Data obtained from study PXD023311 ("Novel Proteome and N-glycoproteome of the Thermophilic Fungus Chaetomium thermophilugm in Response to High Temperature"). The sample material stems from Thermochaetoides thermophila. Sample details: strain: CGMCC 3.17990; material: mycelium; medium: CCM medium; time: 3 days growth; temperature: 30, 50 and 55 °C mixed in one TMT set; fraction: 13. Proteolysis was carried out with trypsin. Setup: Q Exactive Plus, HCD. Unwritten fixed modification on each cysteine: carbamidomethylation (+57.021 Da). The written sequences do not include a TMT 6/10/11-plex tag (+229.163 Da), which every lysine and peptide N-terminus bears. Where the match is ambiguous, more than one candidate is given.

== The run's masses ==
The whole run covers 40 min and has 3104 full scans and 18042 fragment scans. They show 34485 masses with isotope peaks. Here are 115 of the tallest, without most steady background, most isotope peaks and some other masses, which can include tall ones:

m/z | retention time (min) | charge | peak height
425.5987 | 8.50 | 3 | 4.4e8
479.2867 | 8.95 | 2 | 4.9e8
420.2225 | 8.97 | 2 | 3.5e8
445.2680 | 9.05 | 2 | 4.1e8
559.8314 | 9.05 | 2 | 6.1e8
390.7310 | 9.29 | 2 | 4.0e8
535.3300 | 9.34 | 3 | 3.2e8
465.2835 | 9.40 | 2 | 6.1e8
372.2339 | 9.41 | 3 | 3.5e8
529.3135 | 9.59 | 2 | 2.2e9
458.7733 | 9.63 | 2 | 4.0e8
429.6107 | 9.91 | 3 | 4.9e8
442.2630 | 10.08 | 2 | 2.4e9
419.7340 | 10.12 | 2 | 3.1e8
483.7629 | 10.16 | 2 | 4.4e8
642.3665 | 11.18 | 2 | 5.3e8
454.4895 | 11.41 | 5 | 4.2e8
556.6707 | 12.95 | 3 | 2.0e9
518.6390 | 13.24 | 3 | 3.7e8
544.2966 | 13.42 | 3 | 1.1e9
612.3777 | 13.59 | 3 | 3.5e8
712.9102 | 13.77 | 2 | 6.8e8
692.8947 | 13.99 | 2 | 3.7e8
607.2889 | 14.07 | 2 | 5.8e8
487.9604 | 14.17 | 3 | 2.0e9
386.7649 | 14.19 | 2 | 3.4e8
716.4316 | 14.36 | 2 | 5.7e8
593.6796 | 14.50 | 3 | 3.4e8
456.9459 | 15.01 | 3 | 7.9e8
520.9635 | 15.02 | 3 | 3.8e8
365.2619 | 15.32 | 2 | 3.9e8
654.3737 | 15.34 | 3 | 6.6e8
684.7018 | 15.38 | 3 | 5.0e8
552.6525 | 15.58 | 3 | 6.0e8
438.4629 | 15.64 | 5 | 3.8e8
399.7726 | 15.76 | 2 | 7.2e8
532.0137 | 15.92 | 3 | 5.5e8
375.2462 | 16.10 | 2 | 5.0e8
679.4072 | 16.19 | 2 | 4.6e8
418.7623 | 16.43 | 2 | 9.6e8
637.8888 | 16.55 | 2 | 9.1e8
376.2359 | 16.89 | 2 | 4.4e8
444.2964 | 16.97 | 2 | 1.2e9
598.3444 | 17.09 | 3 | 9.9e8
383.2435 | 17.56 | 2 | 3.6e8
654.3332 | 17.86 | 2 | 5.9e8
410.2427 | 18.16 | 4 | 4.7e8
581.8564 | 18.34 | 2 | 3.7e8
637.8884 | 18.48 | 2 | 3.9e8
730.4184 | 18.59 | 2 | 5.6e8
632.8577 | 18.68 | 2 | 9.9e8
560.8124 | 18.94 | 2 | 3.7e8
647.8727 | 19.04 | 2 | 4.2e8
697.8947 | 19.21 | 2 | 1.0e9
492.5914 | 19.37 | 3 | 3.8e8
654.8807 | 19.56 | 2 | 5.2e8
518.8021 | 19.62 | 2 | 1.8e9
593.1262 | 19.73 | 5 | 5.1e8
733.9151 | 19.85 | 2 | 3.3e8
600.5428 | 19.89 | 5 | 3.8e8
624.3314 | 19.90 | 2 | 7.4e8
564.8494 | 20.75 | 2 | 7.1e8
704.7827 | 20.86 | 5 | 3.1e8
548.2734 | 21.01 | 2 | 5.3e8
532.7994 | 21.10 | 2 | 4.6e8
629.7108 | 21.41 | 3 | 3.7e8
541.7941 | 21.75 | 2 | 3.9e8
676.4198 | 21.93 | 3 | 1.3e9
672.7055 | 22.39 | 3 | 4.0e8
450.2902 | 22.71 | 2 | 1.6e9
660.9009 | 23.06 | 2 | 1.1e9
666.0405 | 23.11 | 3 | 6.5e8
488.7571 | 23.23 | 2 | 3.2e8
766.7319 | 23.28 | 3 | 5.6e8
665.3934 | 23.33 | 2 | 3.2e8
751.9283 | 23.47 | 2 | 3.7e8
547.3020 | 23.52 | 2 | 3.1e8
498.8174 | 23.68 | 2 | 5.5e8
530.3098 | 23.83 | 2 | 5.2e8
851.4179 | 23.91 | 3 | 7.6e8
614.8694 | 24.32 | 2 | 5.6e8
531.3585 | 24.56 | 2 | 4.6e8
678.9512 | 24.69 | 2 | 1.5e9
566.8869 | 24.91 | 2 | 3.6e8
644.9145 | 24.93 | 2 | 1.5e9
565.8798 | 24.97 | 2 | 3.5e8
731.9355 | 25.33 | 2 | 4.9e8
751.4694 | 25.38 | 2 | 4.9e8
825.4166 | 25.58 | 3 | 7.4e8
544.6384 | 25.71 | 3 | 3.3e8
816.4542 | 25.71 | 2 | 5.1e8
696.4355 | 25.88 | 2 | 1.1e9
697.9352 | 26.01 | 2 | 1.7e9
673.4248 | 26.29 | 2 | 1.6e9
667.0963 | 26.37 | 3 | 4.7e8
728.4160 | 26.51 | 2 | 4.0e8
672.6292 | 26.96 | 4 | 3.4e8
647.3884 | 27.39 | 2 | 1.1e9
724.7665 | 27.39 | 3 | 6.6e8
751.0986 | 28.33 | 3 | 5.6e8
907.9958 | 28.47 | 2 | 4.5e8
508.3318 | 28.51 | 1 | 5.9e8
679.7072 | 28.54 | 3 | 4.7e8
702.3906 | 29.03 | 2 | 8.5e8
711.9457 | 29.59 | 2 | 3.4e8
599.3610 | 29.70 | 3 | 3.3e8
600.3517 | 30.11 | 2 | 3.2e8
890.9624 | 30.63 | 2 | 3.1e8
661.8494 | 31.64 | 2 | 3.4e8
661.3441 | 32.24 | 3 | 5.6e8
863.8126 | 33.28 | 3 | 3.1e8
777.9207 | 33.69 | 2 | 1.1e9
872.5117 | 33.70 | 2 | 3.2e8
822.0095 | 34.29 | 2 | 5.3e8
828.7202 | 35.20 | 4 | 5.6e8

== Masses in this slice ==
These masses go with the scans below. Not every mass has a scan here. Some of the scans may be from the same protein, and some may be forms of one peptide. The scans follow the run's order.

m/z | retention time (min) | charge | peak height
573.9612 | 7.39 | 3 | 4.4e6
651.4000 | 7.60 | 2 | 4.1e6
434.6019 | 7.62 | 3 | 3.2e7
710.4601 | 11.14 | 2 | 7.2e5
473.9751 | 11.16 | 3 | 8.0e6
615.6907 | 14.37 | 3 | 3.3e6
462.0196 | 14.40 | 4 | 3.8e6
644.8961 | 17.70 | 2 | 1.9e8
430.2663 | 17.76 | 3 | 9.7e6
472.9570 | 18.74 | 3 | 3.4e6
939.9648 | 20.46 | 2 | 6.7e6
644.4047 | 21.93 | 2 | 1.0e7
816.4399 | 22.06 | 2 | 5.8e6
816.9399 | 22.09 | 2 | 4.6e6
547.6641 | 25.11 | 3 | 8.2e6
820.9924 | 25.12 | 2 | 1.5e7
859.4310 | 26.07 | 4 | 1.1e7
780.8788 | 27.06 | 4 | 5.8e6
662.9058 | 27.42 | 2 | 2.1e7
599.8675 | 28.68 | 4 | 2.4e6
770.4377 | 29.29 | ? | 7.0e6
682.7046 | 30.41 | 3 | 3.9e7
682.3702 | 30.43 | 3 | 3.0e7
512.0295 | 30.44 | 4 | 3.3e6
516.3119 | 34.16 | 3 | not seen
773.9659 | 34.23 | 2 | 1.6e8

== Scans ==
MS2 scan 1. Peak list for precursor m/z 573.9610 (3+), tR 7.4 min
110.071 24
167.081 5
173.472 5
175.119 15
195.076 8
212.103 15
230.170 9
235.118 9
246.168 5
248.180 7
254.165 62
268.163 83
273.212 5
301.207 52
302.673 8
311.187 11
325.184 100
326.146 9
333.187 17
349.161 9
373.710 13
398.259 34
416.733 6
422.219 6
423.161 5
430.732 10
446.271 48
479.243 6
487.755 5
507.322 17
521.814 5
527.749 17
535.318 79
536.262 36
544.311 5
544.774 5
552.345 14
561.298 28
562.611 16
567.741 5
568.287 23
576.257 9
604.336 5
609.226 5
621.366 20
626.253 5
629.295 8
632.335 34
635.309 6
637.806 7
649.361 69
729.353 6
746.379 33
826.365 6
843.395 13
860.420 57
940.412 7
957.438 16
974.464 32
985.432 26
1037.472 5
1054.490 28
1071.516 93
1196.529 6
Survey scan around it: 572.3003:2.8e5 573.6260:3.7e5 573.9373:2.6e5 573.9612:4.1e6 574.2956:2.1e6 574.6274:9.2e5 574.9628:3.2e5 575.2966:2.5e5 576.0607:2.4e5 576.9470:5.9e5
Fragment annotation: y1 at 175.119; y3 at 333.187; y4 at 446.271; y5 at 561.298; y6 at 632.335; y7 at 746.379; y8 at 860.420; y9 at 974.464; y10 at 1071.516; y10^2 at 536.262; b1 at 301.207; b2 at 398.259; b3 at 535.318; b3^2 at 268.163; b4 at 649.361; b4^2 at 325.184; b5^2 at 373.710; b6^2 at 430.732; b7^2 at 487.755; b8^2 at 544.774; b10^2 at 637.806; y7-17 at 729.353; y8-17 at 843.395; y9-17 at 957.438; y10-17 at 1054.490; y10-17^2 at 527.749; b6-17^2 at 422.219; b7-17^2 at 479.243; b10-17^2 at 629.295; a1 at 273.212; a3 at 507.322; a4 at 621.366; precursor-17^3 at 568.287; NP internal at 212.103; PH internal at 235.118; NPN internal at 326.146; PHN internal at 349.161; PNNNAD internal at 626.253; imm H at 110.071; tag ion at 230.170
Top candidate: APHNPNNNADISAR
Conf.: very strong
Competing matches: none close

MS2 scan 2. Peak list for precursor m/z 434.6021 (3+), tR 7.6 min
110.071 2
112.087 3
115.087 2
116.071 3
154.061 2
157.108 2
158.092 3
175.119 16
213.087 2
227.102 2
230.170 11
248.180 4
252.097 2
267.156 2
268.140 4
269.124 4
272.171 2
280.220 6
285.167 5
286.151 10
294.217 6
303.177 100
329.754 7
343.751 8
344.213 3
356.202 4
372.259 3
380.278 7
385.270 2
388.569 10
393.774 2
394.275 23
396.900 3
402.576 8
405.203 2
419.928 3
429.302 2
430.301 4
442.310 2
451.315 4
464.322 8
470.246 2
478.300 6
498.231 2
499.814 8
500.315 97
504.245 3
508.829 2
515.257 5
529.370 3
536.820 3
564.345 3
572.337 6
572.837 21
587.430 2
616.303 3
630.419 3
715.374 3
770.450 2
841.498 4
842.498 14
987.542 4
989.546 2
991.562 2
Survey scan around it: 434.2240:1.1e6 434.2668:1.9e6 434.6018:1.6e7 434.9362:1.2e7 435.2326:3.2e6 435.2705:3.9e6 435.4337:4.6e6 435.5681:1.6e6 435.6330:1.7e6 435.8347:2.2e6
Fragment annotation: y1 at 175.119; y2 at 303.177; y4 at 515.257; y5 at 616.303; y6 at 715.374; b1 at 587.430; b1^2 at 294.217; b2^2 at 343.751; b3^2 at 394.275; b5^2 at 500.315; b6^2 at 564.345; y1-18 at 157.108; y1-17 at 158.092; y2-18 at 285.167; y2-17 at 286.151; y4-17 at 498.231; b3-18^2 at 385.270; PD internal at 213.087; imm R-17 at 112.087; tag ion at 230.170
Top candidate: KVTPDQR
Conf.: very strong
Competing matches: none close

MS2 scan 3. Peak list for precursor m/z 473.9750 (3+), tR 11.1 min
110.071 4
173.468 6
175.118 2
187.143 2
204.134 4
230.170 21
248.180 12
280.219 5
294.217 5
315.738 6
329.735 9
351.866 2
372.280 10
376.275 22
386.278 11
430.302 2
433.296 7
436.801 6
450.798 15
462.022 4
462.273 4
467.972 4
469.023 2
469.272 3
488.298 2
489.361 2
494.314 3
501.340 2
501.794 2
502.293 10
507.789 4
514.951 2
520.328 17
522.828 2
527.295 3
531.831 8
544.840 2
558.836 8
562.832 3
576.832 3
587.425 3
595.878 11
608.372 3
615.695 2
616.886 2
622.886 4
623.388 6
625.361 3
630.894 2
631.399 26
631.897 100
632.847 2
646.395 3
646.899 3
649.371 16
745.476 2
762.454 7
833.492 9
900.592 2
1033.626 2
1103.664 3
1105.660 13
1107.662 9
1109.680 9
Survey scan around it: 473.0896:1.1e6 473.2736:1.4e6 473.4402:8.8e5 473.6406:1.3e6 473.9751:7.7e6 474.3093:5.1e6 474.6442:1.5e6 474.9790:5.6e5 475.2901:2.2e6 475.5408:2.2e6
Fragment annotation: y1 at 376.275; y2 at 433.296; y3 at 520.328; y4 at 649.371; y5 at 762.454; y6 at 833.492; b1 at 587.425; b1^2 at 294.217; b2^2 at 329.735; b3^2 at 386.278; b4 at 900.592; b4^2 at 450.798; b5^2 at 494.314; b6^2 at 522.828; precursor-18^3 at 467.972; tag ion at 230.170
Top candidate: KALESGK
Conf.: very strong
Competing matches: none close

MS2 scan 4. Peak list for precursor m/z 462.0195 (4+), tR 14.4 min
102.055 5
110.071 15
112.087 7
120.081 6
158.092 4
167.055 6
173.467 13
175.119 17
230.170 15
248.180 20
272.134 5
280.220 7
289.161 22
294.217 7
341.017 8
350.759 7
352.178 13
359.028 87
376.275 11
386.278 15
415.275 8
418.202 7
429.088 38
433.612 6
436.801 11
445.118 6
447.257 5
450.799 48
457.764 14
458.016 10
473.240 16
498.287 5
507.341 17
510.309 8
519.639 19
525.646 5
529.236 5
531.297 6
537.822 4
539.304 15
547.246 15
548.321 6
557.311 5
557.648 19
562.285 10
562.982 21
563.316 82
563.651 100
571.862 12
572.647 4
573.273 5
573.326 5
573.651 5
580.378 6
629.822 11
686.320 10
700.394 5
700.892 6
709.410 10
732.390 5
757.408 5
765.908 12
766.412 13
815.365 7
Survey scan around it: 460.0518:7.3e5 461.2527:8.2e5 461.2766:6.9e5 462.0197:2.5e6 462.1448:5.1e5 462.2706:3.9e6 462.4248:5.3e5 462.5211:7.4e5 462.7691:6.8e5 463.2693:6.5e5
Fragment annotation: y1 at 175.119; y2 at 289.161; y3 at 418.202; y4 at 547.246; y5^2 at 352.178; y7^2 at 473.240; y10^2 at 629.822; b1^2 at 294.217; b2^2 at 350.759; b3^2 at 386.278; b4^2 at 450.799; b5^2 at 507.341; b6^2 at 571.862; b7^3 at 433.612; b9^3 at 519.639; b10^3 at 557.648; y1-17 at 158.092; y2-17 at 272.134; y4-18 at 529.236; y5-17 at 686.320; y6-17 at 815.365; precursor-17^4 at 457.764; imm E at 102.055; imm R-17 at 112.087; tag ion at 230.170; precursor-17^4 M+1 at 458.016
Top candidate: KLAELEREENR
Conf.: very strong
Competing matches: none close

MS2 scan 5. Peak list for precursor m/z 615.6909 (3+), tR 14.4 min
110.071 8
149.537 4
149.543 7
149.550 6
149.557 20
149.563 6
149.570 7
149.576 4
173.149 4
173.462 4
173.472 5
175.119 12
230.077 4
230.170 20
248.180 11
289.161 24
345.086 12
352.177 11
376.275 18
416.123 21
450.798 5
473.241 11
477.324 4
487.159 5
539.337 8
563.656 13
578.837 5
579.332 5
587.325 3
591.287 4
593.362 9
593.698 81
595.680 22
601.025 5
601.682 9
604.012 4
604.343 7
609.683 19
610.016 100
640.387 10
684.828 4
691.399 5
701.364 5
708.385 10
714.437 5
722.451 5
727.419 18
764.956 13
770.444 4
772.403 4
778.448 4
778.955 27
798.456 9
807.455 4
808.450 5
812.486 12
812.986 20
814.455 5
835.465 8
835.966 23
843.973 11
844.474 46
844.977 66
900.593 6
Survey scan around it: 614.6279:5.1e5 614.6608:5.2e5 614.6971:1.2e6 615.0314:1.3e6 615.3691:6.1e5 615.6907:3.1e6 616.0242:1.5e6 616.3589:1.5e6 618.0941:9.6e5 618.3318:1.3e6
The same neutral mass as scan 4, at another charge and at about the same time. Shared peaks include that scan's b4^2, y1, y2, y5^2 and y7^2.
Fragment annotation: y1 at 175.119; y2 at 289.161; y5^2 at 352.177; y7^2 at 473.241; b4 at 900.593; b4^2 at 450.798; b8^2 at 714.437; b9^2 at 778.955; b9-17^2 at 770.444; precursor-18^3 at 609.683; precursor-17^3 at 610.016; tag ion at 230.170
Top candidate: KLAELEREENR
Conf.: very strong
Competing matches: none close

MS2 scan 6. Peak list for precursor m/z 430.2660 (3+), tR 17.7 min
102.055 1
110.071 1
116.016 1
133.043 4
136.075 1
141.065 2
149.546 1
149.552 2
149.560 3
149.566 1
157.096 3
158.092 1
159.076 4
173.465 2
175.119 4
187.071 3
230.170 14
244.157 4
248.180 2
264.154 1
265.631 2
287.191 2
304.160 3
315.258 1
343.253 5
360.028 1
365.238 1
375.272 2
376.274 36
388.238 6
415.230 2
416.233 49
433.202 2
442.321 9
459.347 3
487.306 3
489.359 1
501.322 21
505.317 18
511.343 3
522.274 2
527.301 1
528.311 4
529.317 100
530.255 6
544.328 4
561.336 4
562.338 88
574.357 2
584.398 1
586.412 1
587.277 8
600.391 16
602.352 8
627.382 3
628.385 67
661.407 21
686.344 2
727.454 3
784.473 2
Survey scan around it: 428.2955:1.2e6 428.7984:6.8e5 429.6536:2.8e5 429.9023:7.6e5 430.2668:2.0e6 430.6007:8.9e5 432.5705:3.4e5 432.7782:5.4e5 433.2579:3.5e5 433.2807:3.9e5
Fragment annotation: y1 at 376.274; y2 at 505.317; y3 at 562.338; y4 at 661.407; b1 at 287.191; b2 at 416.233; b3 at 529.317; b4 at 628.385; b5 at 727.454; b6 at 784.473; y2-18 at 487.306; y2-18^2 at 244.157; y3-18 at 544.328; a2 at 388.238; a3 at 501.322; a4 at 600.391; VG internal at 157.096; GE-28 internal at 159.076; GE internal at 187.071; imm E at 102.055; tag ion at 230.170
Top candidate: GELVVGEK
Conf.: very strong
Competing matches: none close

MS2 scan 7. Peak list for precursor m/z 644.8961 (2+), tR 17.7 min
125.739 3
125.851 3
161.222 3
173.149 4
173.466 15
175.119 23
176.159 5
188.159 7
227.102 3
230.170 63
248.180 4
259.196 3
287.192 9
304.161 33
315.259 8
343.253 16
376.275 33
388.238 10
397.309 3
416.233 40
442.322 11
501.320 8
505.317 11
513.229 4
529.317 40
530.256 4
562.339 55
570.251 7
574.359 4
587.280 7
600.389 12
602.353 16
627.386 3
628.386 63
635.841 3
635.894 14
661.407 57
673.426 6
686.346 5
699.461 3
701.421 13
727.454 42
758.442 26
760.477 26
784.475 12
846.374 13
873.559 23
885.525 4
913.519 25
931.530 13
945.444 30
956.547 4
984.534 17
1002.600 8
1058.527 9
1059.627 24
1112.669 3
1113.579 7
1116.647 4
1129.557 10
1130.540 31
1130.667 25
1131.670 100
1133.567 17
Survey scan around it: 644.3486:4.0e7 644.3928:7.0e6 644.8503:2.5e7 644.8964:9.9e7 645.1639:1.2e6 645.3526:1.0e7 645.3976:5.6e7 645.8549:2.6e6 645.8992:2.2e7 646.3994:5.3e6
Same neutral mass as scan 6, at another charge and at about the same time. Recurring here: scan 6's b3, b4, b5, b6, y1, y2, y3 and y4.
Fragment annotation: y1 at 376.275; y2 at 505.317; y3 at 562.339; y4 at 661.407; y5 at 760.477; y6 at 873.559; y7 at 1002.600; b1 at 287.192; b2 at 416.233; b3 at 529.317; b4 at 628.386; b5 at 727.454; b6 at 784.475; b7 at 913.519; a1 at 259.196; a2 at 388.238; a3 at 501.320; a4 at 600.389; a5 at 699.461; a7 at 885.525; precursor-18^2 at 635.894; tag ion at 230.170
Top candidate: GELVVGEK
Conf.: very strong
Competing matches: none close
Probable second peptide in the scan: LVCVGPEER/2 at m/z 644.35, with y1 at 175.119; y2 at 304.161; b2 at 442.322; y4 at 530.256; y5 at 587.280; b3 at 602.353; y6 at 686.346; b4 at 701.421; b5 at 758.442; y7 at 846.374; y8 at 945.444; b7 at 984.534; b8 at 1113.579

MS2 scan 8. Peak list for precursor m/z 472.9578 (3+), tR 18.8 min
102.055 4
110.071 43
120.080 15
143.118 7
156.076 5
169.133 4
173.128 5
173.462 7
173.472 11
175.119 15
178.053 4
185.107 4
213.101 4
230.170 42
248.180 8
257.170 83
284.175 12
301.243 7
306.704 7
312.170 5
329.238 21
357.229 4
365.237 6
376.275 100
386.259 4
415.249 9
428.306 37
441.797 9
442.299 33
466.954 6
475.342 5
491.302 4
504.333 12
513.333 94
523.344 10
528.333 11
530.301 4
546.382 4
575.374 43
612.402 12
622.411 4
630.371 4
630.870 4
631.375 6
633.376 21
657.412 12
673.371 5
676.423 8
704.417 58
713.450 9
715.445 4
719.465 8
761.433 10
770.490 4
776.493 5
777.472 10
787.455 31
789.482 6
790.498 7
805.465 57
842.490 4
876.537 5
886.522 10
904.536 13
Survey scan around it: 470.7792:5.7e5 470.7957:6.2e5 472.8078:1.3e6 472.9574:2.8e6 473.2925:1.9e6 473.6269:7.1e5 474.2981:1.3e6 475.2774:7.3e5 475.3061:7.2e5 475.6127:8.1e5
Fragment annotation: y1 at 376.275; y2 at 513.333; y2^2 at 257.170; y3 at 612.402; y3^2 at 306.704; y4 at 713.450; y4^2 at 357.229; y5 at 842.490; b1 at 329.238; b2 at 428.306; b3 at 575.374; b4 at 704.417; b5 at 805.465; b6 at 904.536; b5-18 at 787.455; b6-18 at 886.522; a1 at 301.243; a4 at 676.423; a5 at 777.472; a6 at 876.537; precursor-18^3 at 466.954; imm E at 102.055; imm H at 110.071; imm F at 120.080; tag ion at 230.170
Top candidate: VVFETVHK
Conf.: very strong
Competing matches: none close

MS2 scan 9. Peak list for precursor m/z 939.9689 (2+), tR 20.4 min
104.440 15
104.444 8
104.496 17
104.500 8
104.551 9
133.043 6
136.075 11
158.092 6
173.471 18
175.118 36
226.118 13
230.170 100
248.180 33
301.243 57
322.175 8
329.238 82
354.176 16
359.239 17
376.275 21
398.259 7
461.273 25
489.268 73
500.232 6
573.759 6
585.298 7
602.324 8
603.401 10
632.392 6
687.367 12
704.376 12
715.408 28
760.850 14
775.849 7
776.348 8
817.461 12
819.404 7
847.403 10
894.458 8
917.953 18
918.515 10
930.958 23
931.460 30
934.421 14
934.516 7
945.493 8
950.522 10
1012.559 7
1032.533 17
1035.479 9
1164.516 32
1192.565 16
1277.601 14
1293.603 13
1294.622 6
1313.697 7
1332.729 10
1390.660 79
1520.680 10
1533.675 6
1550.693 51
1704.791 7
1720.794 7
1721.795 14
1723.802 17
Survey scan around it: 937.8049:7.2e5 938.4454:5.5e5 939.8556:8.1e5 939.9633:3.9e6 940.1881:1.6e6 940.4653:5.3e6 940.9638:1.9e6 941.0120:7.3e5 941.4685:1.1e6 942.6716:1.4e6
Fragment annotation: y1 at 175.118; y3 at 359.239; y5 at 602.324; y6 at 715.408; y8 at 945.493; y9 at 1032.533; y10 at 1192.565; y11 at 1293.603; y12 at 1390.660; y13 at 1550.693; y13^2 at 775.849; b1 at 329.238; b2 at 489.268; b4 at 687.367; b5 at 847.403; b6 at 934.421; b7 at 1035.479; b8 at 1164.516; b9 at 1277.601; b11 at 1520.680; b13 at 1704.791; y1-17 at 158.092; y5-17 at 585.298; y13-17 at 1533.675; a1 at 301.243; a2 at 461.273; a5 at 819.404; precursor-18^2 at 930.958; precursor-17^2 at 931.460; imm C(cam) at 133.043; tag ion at 230.170; y13^2 M+1 at 776.348
Top candidate: VCPTCSTELNELAR
Conf.: very strong
Competing matches: none close

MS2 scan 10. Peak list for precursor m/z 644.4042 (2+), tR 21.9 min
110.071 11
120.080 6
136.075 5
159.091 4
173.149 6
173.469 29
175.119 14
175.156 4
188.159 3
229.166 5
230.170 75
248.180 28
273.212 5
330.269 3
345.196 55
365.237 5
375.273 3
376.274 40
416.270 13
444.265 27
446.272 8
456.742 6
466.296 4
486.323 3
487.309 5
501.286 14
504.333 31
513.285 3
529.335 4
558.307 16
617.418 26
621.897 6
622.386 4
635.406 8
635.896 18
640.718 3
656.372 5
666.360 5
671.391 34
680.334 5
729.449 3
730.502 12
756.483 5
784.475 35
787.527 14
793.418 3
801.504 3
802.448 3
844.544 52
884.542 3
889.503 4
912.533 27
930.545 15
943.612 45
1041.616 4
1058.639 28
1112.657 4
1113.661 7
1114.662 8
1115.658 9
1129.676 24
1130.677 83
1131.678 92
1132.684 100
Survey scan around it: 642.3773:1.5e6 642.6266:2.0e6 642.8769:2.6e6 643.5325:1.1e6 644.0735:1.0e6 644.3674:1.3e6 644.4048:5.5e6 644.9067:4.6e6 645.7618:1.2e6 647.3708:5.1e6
Fragment annotation: y1 at 376.274; y2 at 504.333; y3 at 617.418; y4 at 730.502; y5 at 787.527; y6 at 844.544; y7 at 943.612; b1 at 345.196; b2 at 444.265; b3 at 501.286; b4 at 558.307; b5 at 671.391; b6 at 784.475; b7 at 912.533; y2-18 at 486.323; y2-17 at 487.309; a2 at 416.270; a6 at 756.483; a7 at 884.542; precursor-17^2 at 635.896; tag ion at 230.170
Top candidate: DVGGLLQK
Conf.: very strong
Competing matches: none close

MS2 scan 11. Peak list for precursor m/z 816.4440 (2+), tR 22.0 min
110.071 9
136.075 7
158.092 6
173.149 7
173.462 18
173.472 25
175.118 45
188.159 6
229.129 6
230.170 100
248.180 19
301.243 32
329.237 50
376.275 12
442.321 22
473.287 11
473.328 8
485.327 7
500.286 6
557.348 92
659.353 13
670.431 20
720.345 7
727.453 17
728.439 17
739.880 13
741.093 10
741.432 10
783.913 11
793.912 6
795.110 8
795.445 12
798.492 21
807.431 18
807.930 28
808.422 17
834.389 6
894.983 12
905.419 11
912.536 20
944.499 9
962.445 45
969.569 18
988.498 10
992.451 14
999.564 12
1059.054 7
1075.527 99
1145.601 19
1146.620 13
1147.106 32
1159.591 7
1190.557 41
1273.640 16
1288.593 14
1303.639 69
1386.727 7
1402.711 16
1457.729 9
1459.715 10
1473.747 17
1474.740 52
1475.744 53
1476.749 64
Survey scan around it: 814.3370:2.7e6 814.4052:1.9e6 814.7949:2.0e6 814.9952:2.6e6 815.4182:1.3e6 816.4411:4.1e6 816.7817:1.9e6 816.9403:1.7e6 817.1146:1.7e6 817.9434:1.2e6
Fragment annotation: y1 at 175.118; y4 at 473.287; y6 at 720.345; y7 at 834.389; y8 at 905.419; y9 at 962.445; y10 at 1075.527; y11 at 1190.557; y12 at 1303.639; b1 at 329.237; b2 at 442.321; b3 at 557.348; b4 at 670.431; b5 at 727.453; b6 at 798.492; b7 at 912.536; b8 at 999.564; b9 at 1159.591; b10 at 1273.640; b11 at 1386.727; y1-17 at 158.092; y2-17 at 229.129; a1 at 301.243; precursor-18^2 at 807.431; precursor-17^2 at 807.930; tag ion at 230.170
Top candidate: VLDLGANSCNIAR
Conf.: strong
Competing matches: none close

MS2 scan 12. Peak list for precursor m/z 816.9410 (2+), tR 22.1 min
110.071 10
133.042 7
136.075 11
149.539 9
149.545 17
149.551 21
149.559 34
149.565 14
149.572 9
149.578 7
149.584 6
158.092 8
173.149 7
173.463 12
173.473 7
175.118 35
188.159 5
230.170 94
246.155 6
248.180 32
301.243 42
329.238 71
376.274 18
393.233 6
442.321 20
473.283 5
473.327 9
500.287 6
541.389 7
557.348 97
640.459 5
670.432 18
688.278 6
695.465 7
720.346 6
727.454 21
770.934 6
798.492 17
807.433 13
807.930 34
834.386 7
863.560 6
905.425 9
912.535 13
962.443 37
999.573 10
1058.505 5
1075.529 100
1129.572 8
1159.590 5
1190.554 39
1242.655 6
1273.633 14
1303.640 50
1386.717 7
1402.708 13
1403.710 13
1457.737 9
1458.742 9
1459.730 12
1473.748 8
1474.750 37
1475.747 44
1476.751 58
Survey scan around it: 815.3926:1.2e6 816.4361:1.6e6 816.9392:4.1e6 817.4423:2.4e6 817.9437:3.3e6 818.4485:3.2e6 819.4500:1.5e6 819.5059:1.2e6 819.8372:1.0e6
Fragment annotation: y1 at 175.118; y2 at 246.155; y4 at 473.283; y6 at 720.346; y7 at 834.386; y8 at 905.425; y9 at 962.443; y10 at 1075.529; y11 at 1190.554; y12 at 1303.640; b1 at 329.238; b2 at 442.321; b3 at 557.348; b4 at 670.432; b5 at 727.454; b6 at 798.492; b7 at 912.535; b8 at 999.573; b9 at 1159.590; b10 at 1273.633; b11 at 1386.717; y1-17 at 158.092; y10-17 at 1058.505; a1 at 301.243; precursor-18^2 at 807.433; precursor-17^2 at 807.930; imm C(cam) at 133.042; tag ion at 230.170
Top candidate: VLDLGANSCNIAR via the M+1 peak
Conf.: very strong
Competing matches: none close

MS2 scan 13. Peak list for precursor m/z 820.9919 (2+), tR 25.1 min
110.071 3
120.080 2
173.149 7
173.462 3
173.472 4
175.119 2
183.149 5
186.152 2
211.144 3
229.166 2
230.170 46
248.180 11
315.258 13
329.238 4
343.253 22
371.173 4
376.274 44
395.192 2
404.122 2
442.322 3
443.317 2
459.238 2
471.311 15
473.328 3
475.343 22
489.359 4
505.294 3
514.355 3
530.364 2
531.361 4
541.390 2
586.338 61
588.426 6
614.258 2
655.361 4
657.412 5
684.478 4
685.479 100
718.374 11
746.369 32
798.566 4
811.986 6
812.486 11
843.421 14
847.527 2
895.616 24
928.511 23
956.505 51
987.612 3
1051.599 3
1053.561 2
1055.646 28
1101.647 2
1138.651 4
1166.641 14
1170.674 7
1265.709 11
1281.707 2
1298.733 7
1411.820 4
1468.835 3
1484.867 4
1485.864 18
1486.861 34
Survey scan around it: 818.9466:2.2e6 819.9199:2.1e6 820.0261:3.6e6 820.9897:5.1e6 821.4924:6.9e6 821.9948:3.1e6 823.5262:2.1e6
Fragment annotation: y1 at 376.274; y2 at 475.343; y3 at 588.426; y4 at 685.479; y5 at 798.566; y6 at 895.616; y7 at 1055.646; y8 at 1170.674; y9 at 1298.733; b1 at 343.253; b2 at 471.311; b3 at 586.338; b4 at 746.369; b5 at 843.421; b6 at 956.505; b7 at 1053.561; b8 at 1166.641; b9 at 1265.709; y9-17 at 1281.707; a1 at 315.258; a2 at 443.317; a4 at 718.374; a6 at 928.511; a8 at 1138.651; precursor-18^2 at 811.986; precursor-17^2 at 812.486; PI-28 internal at 183.149; PI internal at 211.144; CPI internal at 371.173; QDC internal at 404.122; tag ion at 230.170
Top candidate: LQDCPIPIVK
Conf.: very strong
Competing matches: none close

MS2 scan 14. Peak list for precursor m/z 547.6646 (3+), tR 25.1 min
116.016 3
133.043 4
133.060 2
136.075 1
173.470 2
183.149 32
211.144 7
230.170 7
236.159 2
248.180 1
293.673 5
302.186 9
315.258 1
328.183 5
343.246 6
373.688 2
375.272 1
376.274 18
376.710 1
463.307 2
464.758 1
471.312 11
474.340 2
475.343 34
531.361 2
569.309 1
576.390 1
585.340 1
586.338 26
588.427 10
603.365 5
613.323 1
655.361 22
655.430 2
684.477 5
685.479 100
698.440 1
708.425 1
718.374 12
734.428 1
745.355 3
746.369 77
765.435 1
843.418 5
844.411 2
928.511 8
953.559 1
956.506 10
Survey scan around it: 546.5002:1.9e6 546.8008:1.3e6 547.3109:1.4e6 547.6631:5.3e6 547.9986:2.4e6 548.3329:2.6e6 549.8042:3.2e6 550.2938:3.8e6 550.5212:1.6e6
The same neutral mass as scan 13, at another charge and at about the same time. Recurring here: that scan's b3, b4, b5, b6, y1, y2, y3 and y4.
Fragment annotation: y1 at 376.274; y2 at 475.343; y3 at 588.427; y4 at 685.479; y4^2 at 343.246; b2 at 471.312; b3 at 586.338; b4 at 746.369; b5 at 843.418; b6 at 956.506; b3-17 at 569.309; a1 at 315.258; a4 at 718.374; a6 at 928.511; PI-28 internal at 183.149; PI internal at 211.144; imm C(cam) at 133.043; tag ion at 230.170
Top candidate: LQDCPIPIVK
Conf.: very strong
Competing matches: none close

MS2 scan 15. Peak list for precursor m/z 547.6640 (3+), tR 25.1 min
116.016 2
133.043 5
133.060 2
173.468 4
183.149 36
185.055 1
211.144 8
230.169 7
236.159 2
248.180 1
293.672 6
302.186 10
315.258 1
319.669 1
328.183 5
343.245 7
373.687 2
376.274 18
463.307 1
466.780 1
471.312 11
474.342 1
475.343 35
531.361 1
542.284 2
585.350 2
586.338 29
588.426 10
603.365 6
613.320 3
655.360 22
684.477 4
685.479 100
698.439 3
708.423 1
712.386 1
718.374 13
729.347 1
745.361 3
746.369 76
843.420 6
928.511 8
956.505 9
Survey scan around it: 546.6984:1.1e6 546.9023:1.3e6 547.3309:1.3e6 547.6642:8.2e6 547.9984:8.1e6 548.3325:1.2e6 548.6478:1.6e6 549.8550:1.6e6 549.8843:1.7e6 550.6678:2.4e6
Same neutral mass as scan 13, in a different charge state and at about the same time. The peaks in common include scan 13's b3, b4, b5, b6, y1, y2, y3 and y4.
Fragment annotation: y1 at 376.274; y2 at 475.343; y3 at 588.426; y4 at 685.479; y4^2 at 343.245; b2 at 471.312; b3 at 586.338; b4 at 746.369; b5 at 843.420; b6 at 956.505; b4-17 at 729.347; a1 at 315.258; a4 at 718.374; a6 at 928.511; PI-28 internal at 183.149; PI internal at 211.144; imm C(cam) at 133.043; tag ion at 230.169
Top candidate: LQDCPIPIVK
Conf.: very strong
Competing matches: none close

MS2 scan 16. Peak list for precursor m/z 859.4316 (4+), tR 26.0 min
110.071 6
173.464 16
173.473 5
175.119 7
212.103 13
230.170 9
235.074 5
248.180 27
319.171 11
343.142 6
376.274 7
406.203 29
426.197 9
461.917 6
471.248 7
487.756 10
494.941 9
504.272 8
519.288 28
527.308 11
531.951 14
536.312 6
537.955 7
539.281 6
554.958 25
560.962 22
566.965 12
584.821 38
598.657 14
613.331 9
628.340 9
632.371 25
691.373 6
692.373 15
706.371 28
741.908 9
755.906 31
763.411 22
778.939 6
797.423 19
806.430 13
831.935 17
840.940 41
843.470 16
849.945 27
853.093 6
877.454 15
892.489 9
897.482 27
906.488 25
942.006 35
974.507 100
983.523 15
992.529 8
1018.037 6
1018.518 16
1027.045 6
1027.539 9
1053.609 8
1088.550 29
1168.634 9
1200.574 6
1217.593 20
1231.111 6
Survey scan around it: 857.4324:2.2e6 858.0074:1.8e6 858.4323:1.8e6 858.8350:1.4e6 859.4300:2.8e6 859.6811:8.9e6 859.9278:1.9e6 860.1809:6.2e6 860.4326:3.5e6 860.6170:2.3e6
Fragment annotation: no ion series assigned
Top candidate: unassigned

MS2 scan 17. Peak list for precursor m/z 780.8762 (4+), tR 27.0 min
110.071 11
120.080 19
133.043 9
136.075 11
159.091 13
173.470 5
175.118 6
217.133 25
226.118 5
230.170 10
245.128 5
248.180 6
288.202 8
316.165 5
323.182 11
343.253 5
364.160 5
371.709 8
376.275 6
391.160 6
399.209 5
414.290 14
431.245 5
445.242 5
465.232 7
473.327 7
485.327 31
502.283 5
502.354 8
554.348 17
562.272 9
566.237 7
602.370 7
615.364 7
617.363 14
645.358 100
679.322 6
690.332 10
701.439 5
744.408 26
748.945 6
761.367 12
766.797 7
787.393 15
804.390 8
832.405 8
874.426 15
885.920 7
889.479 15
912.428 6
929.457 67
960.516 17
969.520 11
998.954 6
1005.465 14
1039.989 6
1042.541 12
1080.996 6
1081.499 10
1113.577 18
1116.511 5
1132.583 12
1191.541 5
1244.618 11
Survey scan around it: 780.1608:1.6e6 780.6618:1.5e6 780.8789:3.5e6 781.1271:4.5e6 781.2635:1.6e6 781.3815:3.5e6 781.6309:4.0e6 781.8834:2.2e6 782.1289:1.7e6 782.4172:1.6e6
Fragment annotation: y1 at 175.118; y3 at 399.209; y4 at 562.272; y5 at 690.332; y6 at 761.367; y7 at 832.405; y8 at 929.457; y8^2 at 465.232; y9 at 1042.541; y10 at 1113.577; y11 at 1244.618; y14^2 at 804.390; y15^2 at 885.920; y18^2 at 1080.996; y19^2 at 1116.511; b1 at 343.253; b2 at 414.290; b3 at 485.327; b4 at 645.358; b6 at 889.479; b7 at 960.516; b16^2 at 1039.989; y8-17 at 912.428; y17-17^2 at 998.954; a4 at 617.363; PF-28 internal at 217.133; PF internal at 245.128; PFA internal at 316.165; PEH internal at 364.160; FQD internal at 391.160; PEHMA internal at 566.237; PEHMAL internal at 679.322; imm H at 110.071; imm F at 120.080; imm C(cam) at 133.043; imm Y at 136.075; tag ion at 230.170; y18^2 M+1 at 1081.499
Top candidate: LAACPFAFQDYPEHMALPAAQYHSR
Conf.: very strong
Competing matches: none close

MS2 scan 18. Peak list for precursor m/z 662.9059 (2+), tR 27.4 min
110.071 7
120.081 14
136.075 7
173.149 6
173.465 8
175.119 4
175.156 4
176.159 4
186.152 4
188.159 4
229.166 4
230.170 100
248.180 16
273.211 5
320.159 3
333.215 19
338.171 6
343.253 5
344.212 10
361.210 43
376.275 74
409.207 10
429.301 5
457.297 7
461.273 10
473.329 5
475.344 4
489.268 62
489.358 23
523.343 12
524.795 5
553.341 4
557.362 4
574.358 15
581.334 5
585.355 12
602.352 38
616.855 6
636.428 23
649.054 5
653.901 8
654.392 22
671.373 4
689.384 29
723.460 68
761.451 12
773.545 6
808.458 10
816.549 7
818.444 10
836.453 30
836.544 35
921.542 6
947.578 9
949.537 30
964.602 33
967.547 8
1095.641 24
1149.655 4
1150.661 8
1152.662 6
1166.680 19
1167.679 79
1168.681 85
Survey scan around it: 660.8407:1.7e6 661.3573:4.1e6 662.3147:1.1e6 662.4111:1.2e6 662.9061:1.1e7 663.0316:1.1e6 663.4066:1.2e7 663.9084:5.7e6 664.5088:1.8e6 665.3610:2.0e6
Fragment annotation: y1 at 376.275; y2 at 489.358; y3 at 636.428; y4 at 723.460; y5 at 836.544; y6 at 964.602; b1 at 361.210; b2 at 489.268; b3 at 602.352; b4 at 689.384; b5 at 836.453; b6 at 949.537; y6-17 at 947.578; b4-18 at 671.373; b5-18 at 818.444; a1 at 333.215; a2 at 461.273; a3 at 574.358; a5 at 808.458; a6 at 921.542; precursor-18^2 at 653.901; precursor-17^2 at 654.392; imm F at 120.081; tag ion at 230.170
Top candidate: MQISFIK
Conf.: very strong
Competing matches: none close

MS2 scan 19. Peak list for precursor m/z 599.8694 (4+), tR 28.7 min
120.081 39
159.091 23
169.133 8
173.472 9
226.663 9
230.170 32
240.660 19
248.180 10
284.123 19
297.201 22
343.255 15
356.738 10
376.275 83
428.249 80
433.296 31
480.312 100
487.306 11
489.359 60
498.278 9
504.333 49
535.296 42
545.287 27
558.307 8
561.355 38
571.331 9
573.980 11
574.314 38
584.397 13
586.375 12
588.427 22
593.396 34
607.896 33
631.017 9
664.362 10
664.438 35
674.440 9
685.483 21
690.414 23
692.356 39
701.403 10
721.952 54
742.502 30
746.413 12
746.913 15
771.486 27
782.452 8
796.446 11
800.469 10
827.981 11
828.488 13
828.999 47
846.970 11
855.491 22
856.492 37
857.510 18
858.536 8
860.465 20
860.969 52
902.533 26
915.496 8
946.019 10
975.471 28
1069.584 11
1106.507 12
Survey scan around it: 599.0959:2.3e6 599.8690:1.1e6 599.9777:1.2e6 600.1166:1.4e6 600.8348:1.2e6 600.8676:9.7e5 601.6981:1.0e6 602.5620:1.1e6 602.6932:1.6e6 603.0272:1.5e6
Fragment annotation: y1 at 376.275; y2 at 489.359; y3 at 588.427; y4 at 685.483; y5 at 742.502; y7^2 at 607.896; y8^2 at 664.438; y9^2 at 721.952; y10^2 at 771.486; y11^2 at 828.999; y12^2 at 902.533; b1 at 343.255; b2 at 480.312; b2^2 at 240.660; b3 at 593.396; b3^2 at 297.201; b5 at 855.491; b5^2 at 428.249; b7 at 1069.584; b7^2 at 535.296; b10^2 at 827.981; b11^2 at 856.492; b11^3 at 571.331; DIK internal at 586.375; DIKD internal at 701.403; imm F at 120.081; tag ion at 230.170; b10^2 M+1 at 828.488
Top candidate: IHLFDVDIKDGPVLK
Conf.: very strong
Competing matches: none close
Probable second peptide in the scan: SNNFPADMWQK/3 at m/z 599.31, with y2 at 504.333; b3 at 545.287; y3 at 690.414; b4 at 692.356; b7 at 975.471; b8 at 1106.507

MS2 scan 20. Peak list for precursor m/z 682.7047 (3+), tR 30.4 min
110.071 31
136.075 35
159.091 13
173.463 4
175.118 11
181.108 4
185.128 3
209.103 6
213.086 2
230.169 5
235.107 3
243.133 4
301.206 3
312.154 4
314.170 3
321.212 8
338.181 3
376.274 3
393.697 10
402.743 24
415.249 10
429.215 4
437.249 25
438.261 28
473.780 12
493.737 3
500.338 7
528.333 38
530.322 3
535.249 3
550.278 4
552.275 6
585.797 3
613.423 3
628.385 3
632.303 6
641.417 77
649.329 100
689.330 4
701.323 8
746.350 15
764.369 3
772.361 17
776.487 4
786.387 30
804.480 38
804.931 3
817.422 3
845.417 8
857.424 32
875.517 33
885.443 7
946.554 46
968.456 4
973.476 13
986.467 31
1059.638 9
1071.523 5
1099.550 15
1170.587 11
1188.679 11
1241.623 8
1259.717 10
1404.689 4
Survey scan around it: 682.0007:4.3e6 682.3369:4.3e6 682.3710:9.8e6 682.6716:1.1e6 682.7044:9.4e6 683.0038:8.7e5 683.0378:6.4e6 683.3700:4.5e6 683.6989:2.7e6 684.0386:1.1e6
Fragment annotation: y1 at 175.118; y2 at 338.181; y3 at 437.249; y4 at 552.275; y5 at 649.329; y6 at 786.387; y6^2 at 393.697; y7 at 857.424; y7^2 at 429.215; y8 at 986.467; y8^2 at 493.737; y9 at 1099.550; y9^2 at 550.278; y10 at 1170.587; y10^2 at 585.797; y11 at 1241.623; y12 at 1404.689; b1 at 301.206; b2 at 415.249; b3 at 528.333; b4 at 641.417; b5 at 804.480; b6 at 875.517; b7 at 946.554; b8 at 1059.638; b9 at 1188.679; b10 at 1259.717; b13^2 at 804.931; y4-17 at 535.249; y5-17 at 632.303; y8-18 at 968.456; a3 at 500.338; a4 at 613.423; a5 at 776.487; AH-28 internal at 181.108; AL internal at 185.128; AH internal at 209.103; PD internal at 213.086; YA internal at 235.107; LE internal at 243.133; PDV internal at 312.154; ALE internal at 314.170; imm H at 110.071; imm Y at 136.075; tag ion at 230.169
Top candidate: ANLLYAALEAHPDVYR via the M+1 peak
Conf.: very strong
Competing matches: none close

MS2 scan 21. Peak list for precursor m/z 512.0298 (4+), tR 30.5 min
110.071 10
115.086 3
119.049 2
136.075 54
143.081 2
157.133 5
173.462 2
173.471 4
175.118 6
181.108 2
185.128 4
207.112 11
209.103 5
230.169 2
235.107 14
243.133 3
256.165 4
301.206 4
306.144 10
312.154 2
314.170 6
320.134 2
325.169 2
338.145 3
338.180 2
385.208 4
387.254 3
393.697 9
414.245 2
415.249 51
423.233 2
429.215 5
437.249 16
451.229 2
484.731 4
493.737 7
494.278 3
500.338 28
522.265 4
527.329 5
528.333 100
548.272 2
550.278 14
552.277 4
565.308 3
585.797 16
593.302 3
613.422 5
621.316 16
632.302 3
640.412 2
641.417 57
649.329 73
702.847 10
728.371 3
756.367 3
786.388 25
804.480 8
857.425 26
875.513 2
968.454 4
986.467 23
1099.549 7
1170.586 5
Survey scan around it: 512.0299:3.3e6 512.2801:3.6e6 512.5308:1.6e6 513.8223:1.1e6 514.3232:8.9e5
Fragment annotation: y1 at 175.118; y2 at 338.180; y3 at 437.249; y4 at 552.277; y5 at 649.329; y5^2 at 325.169; y6 at 786.388; y6^2 at 393.697; y7 at 857.425; y7^2 at 429.215; y8 at 986.467; y8^2 at 493.737; y9 at 1099.549; y9^2 at 550.278; y10 at 1170.586; y10^2 at 585.797; y11^2 at 621.316; y12^2 at 702.847; b1 at 301.206; b2 at 415.249; b3 at 528.333; b4 at 641.417; b5 at 804.480; b6 at 875.513; y5-17 at 632.302; y8-18 at 968.454; y8-18^2 at 484.731; a2 at 387.254; a3 at 500.338; a4 at 613.422; AA-28 internal at 115.086; AA internal at 143.081; AL-28 internal at 157.133; AH-28 internal at 181.108; AL internal at 185.128; YA-28 internal at 207.112; AH internal at 209.103; YA internal at 235.107; LE internal at 243.133; AAL internal at 256.165; YAA internal at 306.144; PDV internal at 312.154; ALE internal at 314.170; EAH-18 internal at 320.134; EAH internal at 338.145; AALE internal at 385.208; LEAH internal at 451.229; imm H at 110.071; imm Y at 136.075; tag ion at 230.169
Top candidate: ANLLYAALEAHPDVYR
Conf.: very strong
Competing matches: none close

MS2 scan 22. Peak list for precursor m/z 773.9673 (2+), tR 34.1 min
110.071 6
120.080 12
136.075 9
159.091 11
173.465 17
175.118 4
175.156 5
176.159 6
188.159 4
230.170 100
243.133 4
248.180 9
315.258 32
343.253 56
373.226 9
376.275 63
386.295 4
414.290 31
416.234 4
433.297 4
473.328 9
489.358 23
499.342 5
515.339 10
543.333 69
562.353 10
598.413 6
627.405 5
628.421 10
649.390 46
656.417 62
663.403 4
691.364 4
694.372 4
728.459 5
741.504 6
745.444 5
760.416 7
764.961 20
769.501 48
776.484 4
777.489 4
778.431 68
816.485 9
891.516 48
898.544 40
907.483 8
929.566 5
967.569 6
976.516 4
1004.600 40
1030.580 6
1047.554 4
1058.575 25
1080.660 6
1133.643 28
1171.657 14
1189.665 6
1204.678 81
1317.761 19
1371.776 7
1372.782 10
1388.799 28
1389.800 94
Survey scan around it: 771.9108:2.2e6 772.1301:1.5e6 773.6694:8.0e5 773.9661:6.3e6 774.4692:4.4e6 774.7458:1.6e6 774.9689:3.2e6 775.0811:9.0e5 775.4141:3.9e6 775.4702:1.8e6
Fragment annotation: y1 at 376.275; y2 at 489.358; y3 at 649.390; y4 at 778.431; y5 at 891.516; y6 at 1004.600; y7 at 1133.643; y8 at 1204.678; b1 at 343.253; b2 at 414.290; b3 at 543.333; b4 at 656.417; b5 at 769.501; b6 at 898.544; b7 at 1058.575; b8 at 1171.657; y4-18 at 760.416; a1 at 315.258; a2 at 386.295; a3 at 515.339; a4 at 628.421; a5 at 741.504; a7 at 1030.580; precursor-18^2 at 764.961; EL internal at 243.133; tag ion at 230.170
Top candidate: IAELIECLK
Conf.: very strong
Competing matches: none close
Probable second peptide in the scan: VLGVM(ox)ALLDEEETDWK/3 at m/z 774.75, with b3 at 499.342; y2 at 562.353; b4 at 598.413; b5 at 745.444; b6 at 816.485; b7 at 929.566

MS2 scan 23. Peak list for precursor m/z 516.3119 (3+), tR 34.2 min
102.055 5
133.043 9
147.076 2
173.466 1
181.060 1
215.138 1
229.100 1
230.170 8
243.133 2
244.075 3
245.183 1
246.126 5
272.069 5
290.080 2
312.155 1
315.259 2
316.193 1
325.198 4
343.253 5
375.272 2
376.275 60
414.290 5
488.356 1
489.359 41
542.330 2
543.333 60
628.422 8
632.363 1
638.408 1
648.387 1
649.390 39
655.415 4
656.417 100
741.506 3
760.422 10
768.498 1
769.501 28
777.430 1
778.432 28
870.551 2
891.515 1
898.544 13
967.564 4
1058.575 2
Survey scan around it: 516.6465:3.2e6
Same neutral mass as scan 22, at another charge and at about the same time. The peaks in common include scan 22's b5, b6, b7, y1, y2, y3, y4 and y5.
Fragment annotation: y1 at 376.275; y2 at 489.359; y2^2 at 245.183; y3 at 649.390; y3^2 at 325.198; y4 at 778.432; y5 at 891.515; b1 at 343.253; b2 at 414.290; b3 at 543.333; b4 at 656.417; b5 at 769.501; b6 at 898.544; b7 at 1058.575; y3-17 at 632.363; y4-18 at 760.422; b4-18 at 638.408; a1 at 315.259; a4 at 628.422; a5 at 741.506; a6 at 870.551; EL-28 internal at 215.138; EL internal at 243.133; EC-18 internal at 272.069; EC internal at 290.080; imm E at 102.055; imm C(cam) at 133.043; tag ion at 230.170
Top candidate: IAELIECLK
Conf.: very strong
Competing matches: none close

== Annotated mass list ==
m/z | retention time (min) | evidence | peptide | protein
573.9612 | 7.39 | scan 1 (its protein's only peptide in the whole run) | APHNPNNNADISAR | C3H1-type domain-containing protein (G0S2U2) (rests on one peptide)
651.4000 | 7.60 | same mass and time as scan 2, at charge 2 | KVTPDQR | Hsp90 chaperone protein kinase-targeting subunit (G0S6B8)
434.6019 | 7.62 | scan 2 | KVTPDQR | Hsp90 chaperone protein kinase-targeting subunit (G0S6B8)
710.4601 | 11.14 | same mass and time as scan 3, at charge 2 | KALESGK | Hsp90 chaperone protein kinase-targeting subunit (G0S6B8)
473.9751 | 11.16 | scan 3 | KALESGK | Hsp90 chaperone protein kinase-targeting subunit (G0S6B8)
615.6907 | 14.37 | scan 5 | KLAELEREENR | Hsp90 chaperone protein kinase-targeting subunit (G0S6B8)
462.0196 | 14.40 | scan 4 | KLAELEREENR | Hsp90 chaperone protein kinase-targeting subunit (G0S6B8)
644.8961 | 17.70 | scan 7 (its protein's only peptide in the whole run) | GELVVGEK | Mitochondrial genome maintenance protein MGM101 (G0S960) (rests on one peptide)
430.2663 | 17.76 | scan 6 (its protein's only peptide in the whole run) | GELVVGEK | Mitochondrial genome maintenance protein MGM101 (G0S960) (rests on one peptide)
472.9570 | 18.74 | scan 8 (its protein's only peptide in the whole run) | VVFETVHK | ATP-dependent RNA helicase SUV3, mitochondrial (G0S5G4) (rests on one peptide)
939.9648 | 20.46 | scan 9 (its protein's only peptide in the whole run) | VCPTCSTELNELAR | Protein FYV10 (G0S679) (rests on one peptide)
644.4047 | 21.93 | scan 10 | DVGGLLQK | Methyltransferase type 11 domain-containing protein (G0RY59)
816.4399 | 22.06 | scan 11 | VLDLGANSCNIAR | Methyltransferase type 11 domain-containing protein (G0RY59)
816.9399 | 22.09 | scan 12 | VLDLGANSCNIAR via the M+1 peak | Methyltransferase type 11 domain-containing protein (G0RY59)
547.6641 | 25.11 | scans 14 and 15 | LQDCPIPIVK | ATP-grasp domain-containing protein (G0SEL7)
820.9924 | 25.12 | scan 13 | LQDCPIPIVK | ATP-grasp domain-containing protein (G0SEL7)
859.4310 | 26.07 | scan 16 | unlabelled | -
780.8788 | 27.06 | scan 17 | LAACPFAFQDYPEHMALPAAQYHSR | ATP-grasp domain-containing protein (G0SEL7)
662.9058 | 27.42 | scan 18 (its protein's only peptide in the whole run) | MQISFIK | L-ornithine N(5)-monooxygenase [NAD(P)H] (G0S8B7) (rests on one peptide)
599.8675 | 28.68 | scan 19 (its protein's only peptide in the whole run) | IHLFDVDIKDGPVLK | Nitrilase-like protein (G0S9F5) (rests on one peptide)
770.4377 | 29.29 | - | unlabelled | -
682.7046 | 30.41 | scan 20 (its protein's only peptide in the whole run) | ANLLYAALEAHPDVYR via the M+1 peak | phosphoserine transaminase (G0S7H2) (rests on one peptide)
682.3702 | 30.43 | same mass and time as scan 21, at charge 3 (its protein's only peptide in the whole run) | ANLLYAALEAHPDVYR | phosphoserine transaminase (G0S7H2) (rests on one peptide)
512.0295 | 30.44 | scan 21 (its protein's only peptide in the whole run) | ANLLYAALEAHPDVYR | phosphoserine transaminase (G0S7H2) (rests on one peptide)
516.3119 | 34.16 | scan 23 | IAELIECLK | Hsp90 chaperone protein kinase-targeting subunit (G0S6B8)
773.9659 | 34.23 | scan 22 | IAELIECLK | Hsp90 chaperone protein kinase-targeting subunit (G0S6B8)

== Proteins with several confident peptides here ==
- Scans 2, 3, 4, 5, 22 and 23: 4 peptides of Hsp90 chaperone protein kinase-targeting subunit (CTHT_0026190, G0S6B8, Chaetomium thermophilum). These scans cover residues 66-74, 143-149, 174-184 and 419-425 of its 503 residues.
- Scans 10, 11 and 12: 2 peptides of Methyltransferase type 11 domain-containing protein (CTHT_0005530, G0RY59, Chaetomium thermophilum). These scans cover residues 80-92 and 237-244 of its 350 residues.
- Scans 13, 14, 15 and 17: 2 peptides of ATP-grasp domain-containing protein (CTHT_0064190, G0SEL7, Chaetomium thermophilum). These scans cover residues 162-171 and 630-654 of its 752 residues.